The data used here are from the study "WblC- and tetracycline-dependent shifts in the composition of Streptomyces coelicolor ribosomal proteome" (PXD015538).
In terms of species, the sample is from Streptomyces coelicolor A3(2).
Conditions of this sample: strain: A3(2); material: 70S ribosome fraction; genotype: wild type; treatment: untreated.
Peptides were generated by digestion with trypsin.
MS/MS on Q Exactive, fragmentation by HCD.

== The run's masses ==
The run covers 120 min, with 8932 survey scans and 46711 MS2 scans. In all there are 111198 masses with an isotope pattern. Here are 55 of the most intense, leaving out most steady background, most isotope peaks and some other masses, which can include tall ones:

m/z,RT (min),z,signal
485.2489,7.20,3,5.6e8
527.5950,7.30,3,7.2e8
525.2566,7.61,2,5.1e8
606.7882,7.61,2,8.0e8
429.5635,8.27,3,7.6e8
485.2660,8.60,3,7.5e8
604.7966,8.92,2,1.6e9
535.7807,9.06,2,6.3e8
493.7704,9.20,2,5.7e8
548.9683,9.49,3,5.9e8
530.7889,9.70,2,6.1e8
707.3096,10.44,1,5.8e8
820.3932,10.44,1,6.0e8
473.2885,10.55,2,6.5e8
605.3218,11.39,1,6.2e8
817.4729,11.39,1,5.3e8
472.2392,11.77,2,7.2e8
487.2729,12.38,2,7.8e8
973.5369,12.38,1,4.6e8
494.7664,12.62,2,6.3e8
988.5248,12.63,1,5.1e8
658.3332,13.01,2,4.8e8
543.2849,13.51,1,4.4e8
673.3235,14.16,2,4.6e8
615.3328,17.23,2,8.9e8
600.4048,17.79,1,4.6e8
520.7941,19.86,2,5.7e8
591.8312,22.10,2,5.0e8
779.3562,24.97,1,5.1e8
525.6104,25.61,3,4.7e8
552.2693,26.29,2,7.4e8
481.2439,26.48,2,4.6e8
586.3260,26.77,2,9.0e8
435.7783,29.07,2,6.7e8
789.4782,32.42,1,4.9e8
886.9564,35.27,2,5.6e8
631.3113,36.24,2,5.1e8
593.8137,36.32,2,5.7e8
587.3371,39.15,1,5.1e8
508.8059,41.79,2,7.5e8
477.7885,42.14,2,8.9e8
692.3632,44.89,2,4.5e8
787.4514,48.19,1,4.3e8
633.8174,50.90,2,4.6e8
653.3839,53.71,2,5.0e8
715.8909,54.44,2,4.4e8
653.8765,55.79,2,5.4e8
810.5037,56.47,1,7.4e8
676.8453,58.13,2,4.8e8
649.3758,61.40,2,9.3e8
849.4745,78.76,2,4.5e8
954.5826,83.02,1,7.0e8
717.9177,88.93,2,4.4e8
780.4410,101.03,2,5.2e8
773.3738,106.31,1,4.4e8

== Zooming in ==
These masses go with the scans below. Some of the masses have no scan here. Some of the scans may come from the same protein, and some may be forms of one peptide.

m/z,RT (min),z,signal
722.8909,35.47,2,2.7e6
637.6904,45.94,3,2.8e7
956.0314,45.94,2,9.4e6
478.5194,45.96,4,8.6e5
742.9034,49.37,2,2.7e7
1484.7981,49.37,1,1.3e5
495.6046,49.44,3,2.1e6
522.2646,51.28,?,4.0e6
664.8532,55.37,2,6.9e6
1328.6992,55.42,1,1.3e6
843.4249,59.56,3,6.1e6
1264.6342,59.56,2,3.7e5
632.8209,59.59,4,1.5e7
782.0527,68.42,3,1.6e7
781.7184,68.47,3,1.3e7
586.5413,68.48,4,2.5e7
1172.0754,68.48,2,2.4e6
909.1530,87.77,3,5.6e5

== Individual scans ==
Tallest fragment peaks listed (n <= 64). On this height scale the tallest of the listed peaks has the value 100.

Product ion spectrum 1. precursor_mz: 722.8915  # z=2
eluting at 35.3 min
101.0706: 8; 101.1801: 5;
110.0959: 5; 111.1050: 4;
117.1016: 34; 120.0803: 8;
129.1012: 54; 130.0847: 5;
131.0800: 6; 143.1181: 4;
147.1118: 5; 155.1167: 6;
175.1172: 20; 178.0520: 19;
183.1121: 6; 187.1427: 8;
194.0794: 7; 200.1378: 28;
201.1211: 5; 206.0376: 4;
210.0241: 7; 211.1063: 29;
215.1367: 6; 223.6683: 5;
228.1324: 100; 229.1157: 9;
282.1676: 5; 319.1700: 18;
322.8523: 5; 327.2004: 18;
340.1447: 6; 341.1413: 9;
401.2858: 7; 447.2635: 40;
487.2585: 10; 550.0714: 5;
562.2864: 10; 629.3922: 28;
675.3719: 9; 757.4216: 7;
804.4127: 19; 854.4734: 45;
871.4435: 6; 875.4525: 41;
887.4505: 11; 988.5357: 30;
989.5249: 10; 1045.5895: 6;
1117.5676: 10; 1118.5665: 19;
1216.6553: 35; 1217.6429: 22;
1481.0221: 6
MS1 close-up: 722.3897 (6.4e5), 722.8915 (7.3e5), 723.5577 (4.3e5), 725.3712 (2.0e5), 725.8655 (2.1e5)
Fragment annotation:
147.11 y1 +K
447.26 y4 +SRG
562.29 y5 +D
675.37 y6 +I
804.41 y7 +E
875.45 y8 +A
988.54 y9 +I
1117.57 y10 +E
1216.66 y11 +V
228.13 b2 +VQ
327.20 b3 +V
129.10 y1-H2O
130.08 y1-NH3
211.11 b2-NH3
200.14 a2
201.12 int VE-CO
229.12 int VE
101.07 imm(Q)
1118.57 y10 iso1
Top hit: VQVEIAEIDSRGK isolated at M+1 (99%)

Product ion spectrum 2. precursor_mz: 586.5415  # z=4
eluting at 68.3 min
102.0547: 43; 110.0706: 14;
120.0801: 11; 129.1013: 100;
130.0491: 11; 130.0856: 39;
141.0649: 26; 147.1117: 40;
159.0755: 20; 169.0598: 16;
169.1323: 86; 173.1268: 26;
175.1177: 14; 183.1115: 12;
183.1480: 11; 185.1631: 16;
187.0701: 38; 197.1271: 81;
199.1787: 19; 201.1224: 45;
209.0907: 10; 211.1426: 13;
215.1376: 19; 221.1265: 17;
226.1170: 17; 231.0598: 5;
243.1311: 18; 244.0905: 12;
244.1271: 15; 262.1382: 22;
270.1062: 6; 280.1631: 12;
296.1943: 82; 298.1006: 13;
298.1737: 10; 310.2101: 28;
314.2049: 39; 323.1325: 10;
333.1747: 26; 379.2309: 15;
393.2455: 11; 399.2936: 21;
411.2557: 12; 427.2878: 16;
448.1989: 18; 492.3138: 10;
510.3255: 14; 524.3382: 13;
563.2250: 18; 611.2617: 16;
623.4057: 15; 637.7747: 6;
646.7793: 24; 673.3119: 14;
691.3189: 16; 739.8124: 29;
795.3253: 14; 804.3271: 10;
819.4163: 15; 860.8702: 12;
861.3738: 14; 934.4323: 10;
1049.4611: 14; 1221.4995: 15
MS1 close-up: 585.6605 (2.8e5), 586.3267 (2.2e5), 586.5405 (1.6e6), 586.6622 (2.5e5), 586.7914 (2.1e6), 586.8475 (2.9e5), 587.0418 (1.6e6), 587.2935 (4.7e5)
Fragment annotation:
147.11 y1 +K
262.14 y2 +D
333.17 y3 +A
448.20 y4 +D
563.23 y5 +D
691.32 y6 +K
819.42 y7 +K
934.43 y8 +D
1049.46 y9 +D
1221.50 y11 +GD
611.26 y11++
646.78 y12++ +A
739.81 y14++ +GE
804.33 y15++ +E
860.87 y16++ +I
201.12 b2 +LS
314.20 b3 +L
427.29 b4 +I
524.34 b5 +P
623.41 b6 +V
129.10 y1-H2O
130.09 y1-NH3
244.13 y2-H2O
673.31 y6-H2O
637.77 y12-H2O++
795.33 y15-H2O++
183.11 b2-H2O
296.19 b3-H2O
173.13 a2
399.29 a4
159.08 int EG-CO
169.06 int EG-H2O
169.13 int PV-CO
183.15 int IP-CO
187.07 int EG
197.13 int PV
211.14 int IP
215.14 int IE-CO
231.06 int DD
243.13 int IE
244.09 int AGD
310.21 int IPV
411.26 int SLIP
102.05 imm(E)
861.37 y16++ iso1
Top hit: LSLIPVIEGEAGDDDKKDDADK (99%)

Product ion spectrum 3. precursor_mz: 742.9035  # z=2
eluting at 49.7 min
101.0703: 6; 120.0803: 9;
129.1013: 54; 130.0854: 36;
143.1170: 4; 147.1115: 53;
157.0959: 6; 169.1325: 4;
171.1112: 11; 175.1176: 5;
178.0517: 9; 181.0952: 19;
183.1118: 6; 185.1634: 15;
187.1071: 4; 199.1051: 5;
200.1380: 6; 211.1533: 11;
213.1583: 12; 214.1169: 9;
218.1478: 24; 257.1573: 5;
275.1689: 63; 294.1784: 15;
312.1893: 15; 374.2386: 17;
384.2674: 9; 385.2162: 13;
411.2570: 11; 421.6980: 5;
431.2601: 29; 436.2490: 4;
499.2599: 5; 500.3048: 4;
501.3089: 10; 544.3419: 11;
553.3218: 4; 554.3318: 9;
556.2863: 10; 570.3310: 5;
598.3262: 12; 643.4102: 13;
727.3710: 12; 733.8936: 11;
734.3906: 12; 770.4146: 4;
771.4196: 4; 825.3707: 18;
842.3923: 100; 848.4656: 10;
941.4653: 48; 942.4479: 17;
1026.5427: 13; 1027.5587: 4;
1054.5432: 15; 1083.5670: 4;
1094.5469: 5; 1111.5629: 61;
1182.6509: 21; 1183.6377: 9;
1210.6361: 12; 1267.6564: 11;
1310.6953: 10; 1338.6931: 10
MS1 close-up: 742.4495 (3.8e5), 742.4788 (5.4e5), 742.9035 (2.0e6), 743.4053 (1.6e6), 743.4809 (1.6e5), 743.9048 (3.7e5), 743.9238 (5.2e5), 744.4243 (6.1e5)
Fragment annotation:
147.11 y1 +K
218.15 y2 +A
275.17 y3 +G
374.24 y4 +V
431.26 y5 +G
544.34 y6 +L
643.41 y7 +V
385.22 b3 +RVE
499.26 b4 +N
598.33 b5 +V
727.37 b6 +E
842.39 b7 +D
421.70 b7++
941.47 b8 +V
1054.54 b9 +L
1111.56 b10 +G
556.29 b10++
1210.64 b11 +V
1267.66 b12 +G
1338.69 b13 +A
129.10 y1-H2O
130.09 y1-NH3
200.14 y2-H2O
257.16 y3-H2O
1083.57 y11-NH3
1310.70 y13-H2O
825.37 b7-NH3
1094.55 b10-NH3
570.33 a5
733.89 precursor-H2O++
734.39 precursor-NH3++
143.12 int LG-CO
157.10 int GV
171.11 int LG
185.16 int VL-CO
213.16 int VL
214.12 int NV
Top hit: RVENVEDVLGVGAK (99%)

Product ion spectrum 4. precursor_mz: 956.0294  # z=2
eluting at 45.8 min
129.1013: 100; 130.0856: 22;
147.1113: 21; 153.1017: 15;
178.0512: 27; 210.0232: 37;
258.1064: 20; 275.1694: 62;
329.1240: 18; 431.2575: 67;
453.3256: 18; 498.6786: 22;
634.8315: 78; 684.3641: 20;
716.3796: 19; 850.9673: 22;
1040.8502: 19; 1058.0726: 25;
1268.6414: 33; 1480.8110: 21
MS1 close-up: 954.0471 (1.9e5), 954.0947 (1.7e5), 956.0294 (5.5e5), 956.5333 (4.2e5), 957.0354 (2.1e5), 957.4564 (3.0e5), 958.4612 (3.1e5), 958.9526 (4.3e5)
Compared with scan 3, the neutral mass is about 426.25 Da heavier. Recurring here: scan 3's y1, y3 and y5. Moved by the same mass, divided by the ion's charge: that scan's b7 to 1268.64 (b12 here), b7++ to 634.83 (b12++ here), b9 to 1480.81 (b14 here).
Fragment annotation:
147.11 y1 +K
275.17 y3 +GA
431.26 y5 +GV
1268.64 b12
634.83 b12++
684.36 b13++ +V
1480.81 b14 +L
129.10 y1-H2O
130.09 y1-NH3
Top hit: LAGGKRVENVEDVLGVGAK (90%)

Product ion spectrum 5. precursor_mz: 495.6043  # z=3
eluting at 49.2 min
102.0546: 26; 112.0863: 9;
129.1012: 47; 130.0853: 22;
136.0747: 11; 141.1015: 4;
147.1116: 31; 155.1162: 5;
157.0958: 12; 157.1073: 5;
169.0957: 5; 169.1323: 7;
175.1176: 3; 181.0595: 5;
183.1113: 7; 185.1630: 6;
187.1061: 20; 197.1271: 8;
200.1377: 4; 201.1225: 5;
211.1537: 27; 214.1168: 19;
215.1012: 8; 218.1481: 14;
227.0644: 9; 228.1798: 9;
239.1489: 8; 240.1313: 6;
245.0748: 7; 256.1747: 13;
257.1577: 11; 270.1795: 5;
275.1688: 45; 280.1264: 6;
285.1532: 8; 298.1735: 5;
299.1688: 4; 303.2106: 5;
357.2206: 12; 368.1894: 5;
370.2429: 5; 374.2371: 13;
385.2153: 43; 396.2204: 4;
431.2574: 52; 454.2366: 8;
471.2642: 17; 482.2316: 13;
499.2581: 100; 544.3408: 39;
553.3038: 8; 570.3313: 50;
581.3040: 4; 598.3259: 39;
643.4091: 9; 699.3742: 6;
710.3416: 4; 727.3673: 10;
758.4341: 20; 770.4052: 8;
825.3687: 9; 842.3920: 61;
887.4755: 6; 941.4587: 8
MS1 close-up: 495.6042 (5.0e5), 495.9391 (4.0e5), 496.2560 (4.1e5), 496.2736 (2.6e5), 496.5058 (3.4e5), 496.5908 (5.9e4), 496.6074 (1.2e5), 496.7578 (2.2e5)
Same neutral mass as scan 3, in a different charge state and at about the same time. The peaks in common include scan 3's b8, y1, y2, y3, y4, y5, y6 and y7.
Fragment annotation:
147.11 y1 +K
218.15 y2 +A
275.17 y3 +G
374.24 y4 +V
431.26 y5 +G
544.34 y6 +L
643.41 y7 +V
758.43 y8 +D
887.48 y9 +E
256.17 b2 +RV
385.22 b3 +E
499.26 b4 +N
598.33 b5 +V
727.37 b6 +E
842.39 b7 +D
941.46 b8 +V
129.10 y1-H2O
130.09 y1-NH3
200.14 y2-H2O
201.12 y2-NH3
257.16 y3-H2O
239.15 b2-NH3
368.19 b3-NH3
482.23 b4-NH3
581.30 b5-NH3
710.34 b6-NH3
825.37 b7-NH3
228.18 a2
357.22 a3
471.26 a4
570.33 a5
699.37 a6
157.10 int GV
187.11 int DV-CO
214.12 int NV
215.10 int DV
227.06 int ED-H2O
245.07 int ED
270.18 int VLG
285.15 int GVGA
102.05 imm(E)
112.09 imm(R-NH3)
Top hit: RVENVEDVLGVGAK (99%)

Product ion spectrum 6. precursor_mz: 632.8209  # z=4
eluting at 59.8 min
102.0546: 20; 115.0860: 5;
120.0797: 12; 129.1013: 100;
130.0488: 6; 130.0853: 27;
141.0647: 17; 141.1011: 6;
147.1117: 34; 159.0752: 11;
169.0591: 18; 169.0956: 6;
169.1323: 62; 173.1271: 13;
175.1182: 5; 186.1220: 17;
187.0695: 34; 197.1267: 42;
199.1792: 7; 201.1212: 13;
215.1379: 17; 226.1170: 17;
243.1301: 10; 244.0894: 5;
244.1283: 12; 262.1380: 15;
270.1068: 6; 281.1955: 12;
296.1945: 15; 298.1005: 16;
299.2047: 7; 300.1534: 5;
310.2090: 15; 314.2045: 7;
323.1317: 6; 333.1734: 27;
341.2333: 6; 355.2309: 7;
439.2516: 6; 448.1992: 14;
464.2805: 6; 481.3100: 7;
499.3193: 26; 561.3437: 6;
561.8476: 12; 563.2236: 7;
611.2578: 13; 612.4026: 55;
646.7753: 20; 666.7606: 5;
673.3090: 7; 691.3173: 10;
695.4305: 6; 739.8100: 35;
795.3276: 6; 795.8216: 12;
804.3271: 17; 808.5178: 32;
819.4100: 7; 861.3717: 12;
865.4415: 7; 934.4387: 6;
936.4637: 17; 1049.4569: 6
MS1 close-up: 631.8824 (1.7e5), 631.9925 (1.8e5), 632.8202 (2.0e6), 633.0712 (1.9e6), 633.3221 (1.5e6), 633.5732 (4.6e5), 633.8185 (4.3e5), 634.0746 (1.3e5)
Relative to scan 2, this peptide measures about 185.12 Da heavier. Shared peaks include scan 2's y6, y7, y8, y9, y11++, y12++, y14++ and y15++. Moved by the same mass: scan 2's b3 to 499.32 (b5 here), b4 to 612.40 (b6 here), b6 to 808.52 (b8 here).
Fragment annotation:
147.11 y1 +K
262.14 y2 +D
333.17 y3 +A
448.20 y4 +D
563.22 y5 +D
691.32 y6 +K
819.41 y7 +K
934.44 y8 +D
1049.46 y9 +D
611.26 y11++ +GD
646.78 y12++ +A
739.81 y14++ +GE
804.33 y15++ +E
186.12 b2 +GK
299.20 b3 +L
499.32 b5 +SL
612.40 b6 +I
355.23 b7++ +P
808.52 b8 +V
129.10 y1-H2O
130.09 y1-NH3
244.13 y2-H2O
673.31 y6-H2O
795.33 y15-H2O++
795.82 y15-NH3++
169.10 b2-NH3
281.20 b3-H2O
141.10 b3-H2O++
481.31 b5-H2O
159.08 int EG-CO
169.06 int EG-H2O
169.13 int PV-CO
173.13 int LS-CO
187.07 int EG
197.13 int PV
201.12 int LS
215.14 int IE-CO
243.13 int IE
244.09 int AGD
296.19 int LSL-H2O
300.15 int IEG
310.21 int IPV
314.20 int LSL
439.25 int PVIE
102.05 imm(E)
Top hit: GKLSLIPVIEGEAGDDDKKDDADK (99%)

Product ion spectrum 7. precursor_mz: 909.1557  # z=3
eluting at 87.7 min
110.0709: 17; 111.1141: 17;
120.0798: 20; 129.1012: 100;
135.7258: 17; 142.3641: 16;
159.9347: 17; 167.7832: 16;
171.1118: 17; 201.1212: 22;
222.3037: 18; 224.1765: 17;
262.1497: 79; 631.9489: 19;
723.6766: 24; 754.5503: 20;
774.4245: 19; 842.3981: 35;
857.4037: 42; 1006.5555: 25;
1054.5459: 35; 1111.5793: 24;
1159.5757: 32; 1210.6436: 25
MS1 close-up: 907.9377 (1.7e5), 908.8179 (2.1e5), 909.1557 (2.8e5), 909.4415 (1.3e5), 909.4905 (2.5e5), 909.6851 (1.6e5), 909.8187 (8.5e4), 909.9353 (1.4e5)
Fragment annotation:
262.15 y2 +SR
1159.58 y10
842.40 b7
1054.55 b9 +VL
1111.58 b10 +G
1210.64 b11 +V
120.08 b2-NH3++
774.42 b15-H2O++
171.11 int LG
Top hit: RVENVEDVLGVGAKVQVEIAEIDSR isolated at M+1 (90%)

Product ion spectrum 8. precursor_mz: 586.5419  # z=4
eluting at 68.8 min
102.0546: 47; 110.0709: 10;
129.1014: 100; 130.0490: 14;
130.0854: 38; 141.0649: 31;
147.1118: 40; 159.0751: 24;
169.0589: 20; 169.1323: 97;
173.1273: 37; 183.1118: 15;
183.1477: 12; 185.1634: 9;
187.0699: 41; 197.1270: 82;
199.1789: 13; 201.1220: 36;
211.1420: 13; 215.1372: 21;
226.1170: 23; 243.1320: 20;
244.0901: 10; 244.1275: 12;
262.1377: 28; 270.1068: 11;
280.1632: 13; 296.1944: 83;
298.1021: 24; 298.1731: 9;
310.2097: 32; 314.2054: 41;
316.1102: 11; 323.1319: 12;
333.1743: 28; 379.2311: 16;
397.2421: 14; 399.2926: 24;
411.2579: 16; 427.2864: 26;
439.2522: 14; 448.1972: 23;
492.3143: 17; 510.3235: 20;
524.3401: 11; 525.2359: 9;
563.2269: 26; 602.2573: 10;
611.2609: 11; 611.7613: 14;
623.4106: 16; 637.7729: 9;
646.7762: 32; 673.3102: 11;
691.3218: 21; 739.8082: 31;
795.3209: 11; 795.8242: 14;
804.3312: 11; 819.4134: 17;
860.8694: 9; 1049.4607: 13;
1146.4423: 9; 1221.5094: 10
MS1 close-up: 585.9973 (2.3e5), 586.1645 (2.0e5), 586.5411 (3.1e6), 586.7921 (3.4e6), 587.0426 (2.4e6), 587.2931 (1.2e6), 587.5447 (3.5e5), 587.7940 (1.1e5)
Same precursor as scan 2. Shared peaks include that scan's y7, y9, y11, y11++, y12++, y14++, y15++ and y16++.
Fragment annotation:
147.11 y1 +K
262.14 y2 +D
333.17 y3 +A
448.20 y4 +D
563.23 y5 +D
691.32 y6 +K
819.41 y7 +K
1049.46 y9 +DD
525.24 y9++
1221.51 y11 +GD
611.26 y11++
646.78 y12++ +A
739.81 y14++ +GE
804.33 y15++ +E
860.87 y16++ +I
201.12 b2 +LS
314.21 b3 +L
427.29 b4 +I
524.34 b5 +P
623.41 b6 +V
129.10 y1-H2O
130.09 y1-NH3
244.13 y2-H2O
673.31 y6-H2O
602.26 y11-H2O++
637.77 y12-H2O++
795.32 y15-H2O++
795.82 y15-NH3++
183.11 b2-H2O
296.19 b3-H2O
173.13 a2
399.29 a4
159.08 int EG-CO
169.06 int EG-H2O
169.13 int PV-CO
183.15 int IP-CO
187.07 int EG
197.13 int PV
211.14 int IP
215.14 int IE-CO
243.13 int IE
244.09 int AGD
298.10 int EGE-H2O
310.21 int IPV
316.11 int EGE
411.26 int SLIP
439.25 int PVIE
102.05 imm(E)
611.76 y11++ iso1
Top hit: LSLIPVIEGEAGDDDKKDDADK (99%)

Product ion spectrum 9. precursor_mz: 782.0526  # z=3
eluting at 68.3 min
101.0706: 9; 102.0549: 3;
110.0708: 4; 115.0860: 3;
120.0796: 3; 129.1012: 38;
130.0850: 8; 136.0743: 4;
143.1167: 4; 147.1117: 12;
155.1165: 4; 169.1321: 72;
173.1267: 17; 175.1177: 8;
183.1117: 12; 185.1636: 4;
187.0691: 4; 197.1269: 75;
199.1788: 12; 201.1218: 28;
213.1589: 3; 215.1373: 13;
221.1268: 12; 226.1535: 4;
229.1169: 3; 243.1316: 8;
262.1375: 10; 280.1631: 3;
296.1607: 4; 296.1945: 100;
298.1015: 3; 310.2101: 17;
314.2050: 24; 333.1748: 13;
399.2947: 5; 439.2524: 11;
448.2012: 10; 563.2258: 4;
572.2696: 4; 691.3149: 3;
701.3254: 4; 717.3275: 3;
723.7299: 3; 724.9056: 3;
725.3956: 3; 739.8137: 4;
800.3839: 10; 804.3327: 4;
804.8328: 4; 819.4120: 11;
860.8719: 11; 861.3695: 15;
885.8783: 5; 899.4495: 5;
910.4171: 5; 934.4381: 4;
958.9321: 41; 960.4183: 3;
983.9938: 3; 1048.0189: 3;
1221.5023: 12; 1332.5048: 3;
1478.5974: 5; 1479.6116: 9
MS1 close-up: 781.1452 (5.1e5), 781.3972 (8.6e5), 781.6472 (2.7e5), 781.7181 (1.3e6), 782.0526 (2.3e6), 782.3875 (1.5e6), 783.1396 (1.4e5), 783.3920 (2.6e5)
Fragment annotation:
147.11 y1 +K
262.14 y2 +D
333.17 y3 +A
448.20 y4 +D
563.23 y5 +D
691.31 y6 +K
819.41 y7 +K
934.44 y8 +D
1221.50 y11 +GDD
1478.60 y14 +GEA
739.81 y14++
804.33 y15++ +E
860.87 y16++ +I
910.42 y17++ +V
958.93 y18++ +P
201.12 b2 +LS
314.21 b3 +L
129.10 y1-H2O
130.09 y1-NH3
183.11 b2-H2O
296.19 b3-H2O
173.13 a2
169.13 int PV-CO
185.16 int VI-CO
187.07 int EG
197.13 int PV
213.16 int VI
215.14 int IE-CO
243.13 int IE
310.21 int IPV
439.25 int PVIE
102.05 imm(E)
804.83 y15++ iso1
861.37 y16++ iso1
1479.61 y14 iso1
Top hit: LSLIPVIEGEAGDDDKKDDADK isolated at M+1 (99%)

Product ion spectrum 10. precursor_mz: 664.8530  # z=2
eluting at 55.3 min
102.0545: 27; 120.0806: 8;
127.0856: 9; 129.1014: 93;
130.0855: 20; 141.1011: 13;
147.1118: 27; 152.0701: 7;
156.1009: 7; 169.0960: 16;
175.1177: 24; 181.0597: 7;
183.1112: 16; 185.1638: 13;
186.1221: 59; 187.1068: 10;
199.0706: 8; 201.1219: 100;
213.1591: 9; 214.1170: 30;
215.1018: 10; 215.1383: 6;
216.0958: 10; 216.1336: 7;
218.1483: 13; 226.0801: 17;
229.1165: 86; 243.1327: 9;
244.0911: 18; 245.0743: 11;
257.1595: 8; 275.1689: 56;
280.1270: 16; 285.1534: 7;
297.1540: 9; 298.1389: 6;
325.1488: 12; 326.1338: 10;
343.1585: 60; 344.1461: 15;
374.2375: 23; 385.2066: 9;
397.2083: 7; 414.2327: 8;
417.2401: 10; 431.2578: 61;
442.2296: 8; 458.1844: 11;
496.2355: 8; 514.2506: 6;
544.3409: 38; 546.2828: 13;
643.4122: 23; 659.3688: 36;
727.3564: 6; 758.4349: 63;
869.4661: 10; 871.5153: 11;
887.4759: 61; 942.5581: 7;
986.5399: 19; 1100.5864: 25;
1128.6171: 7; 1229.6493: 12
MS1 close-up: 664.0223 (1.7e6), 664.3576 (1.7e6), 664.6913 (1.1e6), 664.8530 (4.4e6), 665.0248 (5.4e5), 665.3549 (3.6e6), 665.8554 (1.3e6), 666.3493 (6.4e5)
Against scan 5, the neutral mass is about 156.10 Da lighter. Recurring here: scan 5's y2, y3, y4, y5, y6, y7, y8 and y9. Moved by the same mass: scan 5's b3 to 229.12 (b2 here), b4 to 343.16 (b3 here), b5 to 442.23 (b4 here).
Fragment annotation:
147.11 y1 +K
218.15 y2 +A
275.17 y3 +G
374.24 y4 +V
431.26 y5 +G
544.34 y6 +L
643.41 y7 +V
758.43 y8 +D
887.48 y9 +E
986.54 y10 +V
1100.59 y11 +N
229.12 b2 +VE
343.16 b3 +N
442.23 b4 +V
129.10 y1-H2O
130.09 y1-NH3
257.16 y3-H2O
414.23 y5-NH3
869.47 y9-H2O
325.15 b3-H2O
326.13 b3-NH3
201.12 a2
185.16 int VL-CO
186.12 int NV-CO
187.11 int DV-CO
213.16 int VL
214.12 int NV
215.10 int DV
216.10 int EN-CO
226.08 int EN-H2O
244.09 int EN
245.07 int ED
285.15 int GVGA
385.21 int DVLG
458.18 int NVED
102.05 imm(E)
Top hit: VENVEDVLGVGAK (99%)

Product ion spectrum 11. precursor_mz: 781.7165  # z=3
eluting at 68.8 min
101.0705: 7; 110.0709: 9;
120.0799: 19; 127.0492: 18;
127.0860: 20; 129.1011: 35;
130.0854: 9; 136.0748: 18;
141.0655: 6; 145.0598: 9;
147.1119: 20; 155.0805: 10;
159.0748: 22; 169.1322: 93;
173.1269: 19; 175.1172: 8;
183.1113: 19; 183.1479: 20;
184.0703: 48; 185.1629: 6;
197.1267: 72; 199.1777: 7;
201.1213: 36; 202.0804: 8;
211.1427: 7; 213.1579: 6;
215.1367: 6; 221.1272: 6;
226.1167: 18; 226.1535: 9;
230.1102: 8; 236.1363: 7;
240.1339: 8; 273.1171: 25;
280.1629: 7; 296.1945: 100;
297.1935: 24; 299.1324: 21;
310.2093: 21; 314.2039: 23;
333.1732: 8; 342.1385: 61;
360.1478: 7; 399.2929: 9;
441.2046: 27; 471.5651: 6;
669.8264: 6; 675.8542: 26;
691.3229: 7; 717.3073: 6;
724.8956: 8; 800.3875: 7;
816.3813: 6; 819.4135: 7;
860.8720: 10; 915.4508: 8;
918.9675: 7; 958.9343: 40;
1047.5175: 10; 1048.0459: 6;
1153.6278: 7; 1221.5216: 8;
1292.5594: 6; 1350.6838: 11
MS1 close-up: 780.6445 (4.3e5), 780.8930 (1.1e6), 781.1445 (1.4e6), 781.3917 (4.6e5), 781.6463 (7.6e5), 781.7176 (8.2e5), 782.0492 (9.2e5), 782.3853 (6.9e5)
Same neutral mass as scan 2, at another charge. Shared peaks include scan 2's b2, b3, y1, y3, y6, y7, y11 and y16++.
Fragment annotation:
147.11 y1 +K
333.17 y3 +AD
691.32 y6 +KDD
819.41 y7 +K
1221.52 y11
1292.56 y12 +A
860.87 y16++
958.93 y18++ +PV
201.12 b2 +LS
314.20 b3 +L
129.10 y1-H2O
130.09 y1-NH3
273.12 y5-H2O++
183.11 b2-H2O
296.19 b3-H2O
173.13 a2
310.21 int IPV
Top hit: LSLIPVIEGEAGDDDKKDDADK (90%)

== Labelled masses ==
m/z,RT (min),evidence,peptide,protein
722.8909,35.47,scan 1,VQVEIAEIDSRGK isolated at M+1,pnp
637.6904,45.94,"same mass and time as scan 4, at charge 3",LAGGKRVENVEDVLGVGAK,pnp
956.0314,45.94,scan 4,LAGGKRVENVEDVLGVGAK,pnp
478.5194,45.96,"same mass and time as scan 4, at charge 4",LAGGKRVENVEDVLGVGAK,pnp
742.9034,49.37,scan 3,RVENVEDVLGVGAK,pnp
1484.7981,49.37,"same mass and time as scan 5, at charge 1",RVENVEDVLGVGAK,pnp
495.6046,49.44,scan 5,RVENVEDVLGVGAK,pnp
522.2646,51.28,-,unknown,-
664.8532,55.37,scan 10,VENVEDVLGVGAK,pnp
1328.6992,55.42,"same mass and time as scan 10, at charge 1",VENVEDVLGVGAK,pnp
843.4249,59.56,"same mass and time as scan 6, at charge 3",GKLSLIPVIEGEAGDDDKKDDADK,pnp
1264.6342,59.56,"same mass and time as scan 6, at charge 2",GKLSLIPVIEGEAGDDDKKDDADK,pnp
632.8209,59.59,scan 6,GKLSLIPVIEGEAGDDDKKDDADK,pnp
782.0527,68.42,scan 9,LSLIPVIEGEAGDDDKKDDADK isolated at M+1,pnp
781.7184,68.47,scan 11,LSLIPVIEGEAGDDDKKDDADK,pnp
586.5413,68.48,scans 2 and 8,LSLIPVIEGEAGDDDKKDDADK,pnp
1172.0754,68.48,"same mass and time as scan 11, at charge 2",LSLIPVIEGEAGDDDKKDDADK,pnp
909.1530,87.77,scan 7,RVENVEDVLGVGAKVQVEIAEIDSR isolated at M+1,pnp

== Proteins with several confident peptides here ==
- Scans 1, 2, 3, 4, 5, 6, 7, 8, 9, 10 and 11: 7 peptides of Polyribonucleotide nucleotidyltransferase (pnp, Q8CJQ6). These scans cover residues 686-739 of its 739 residues.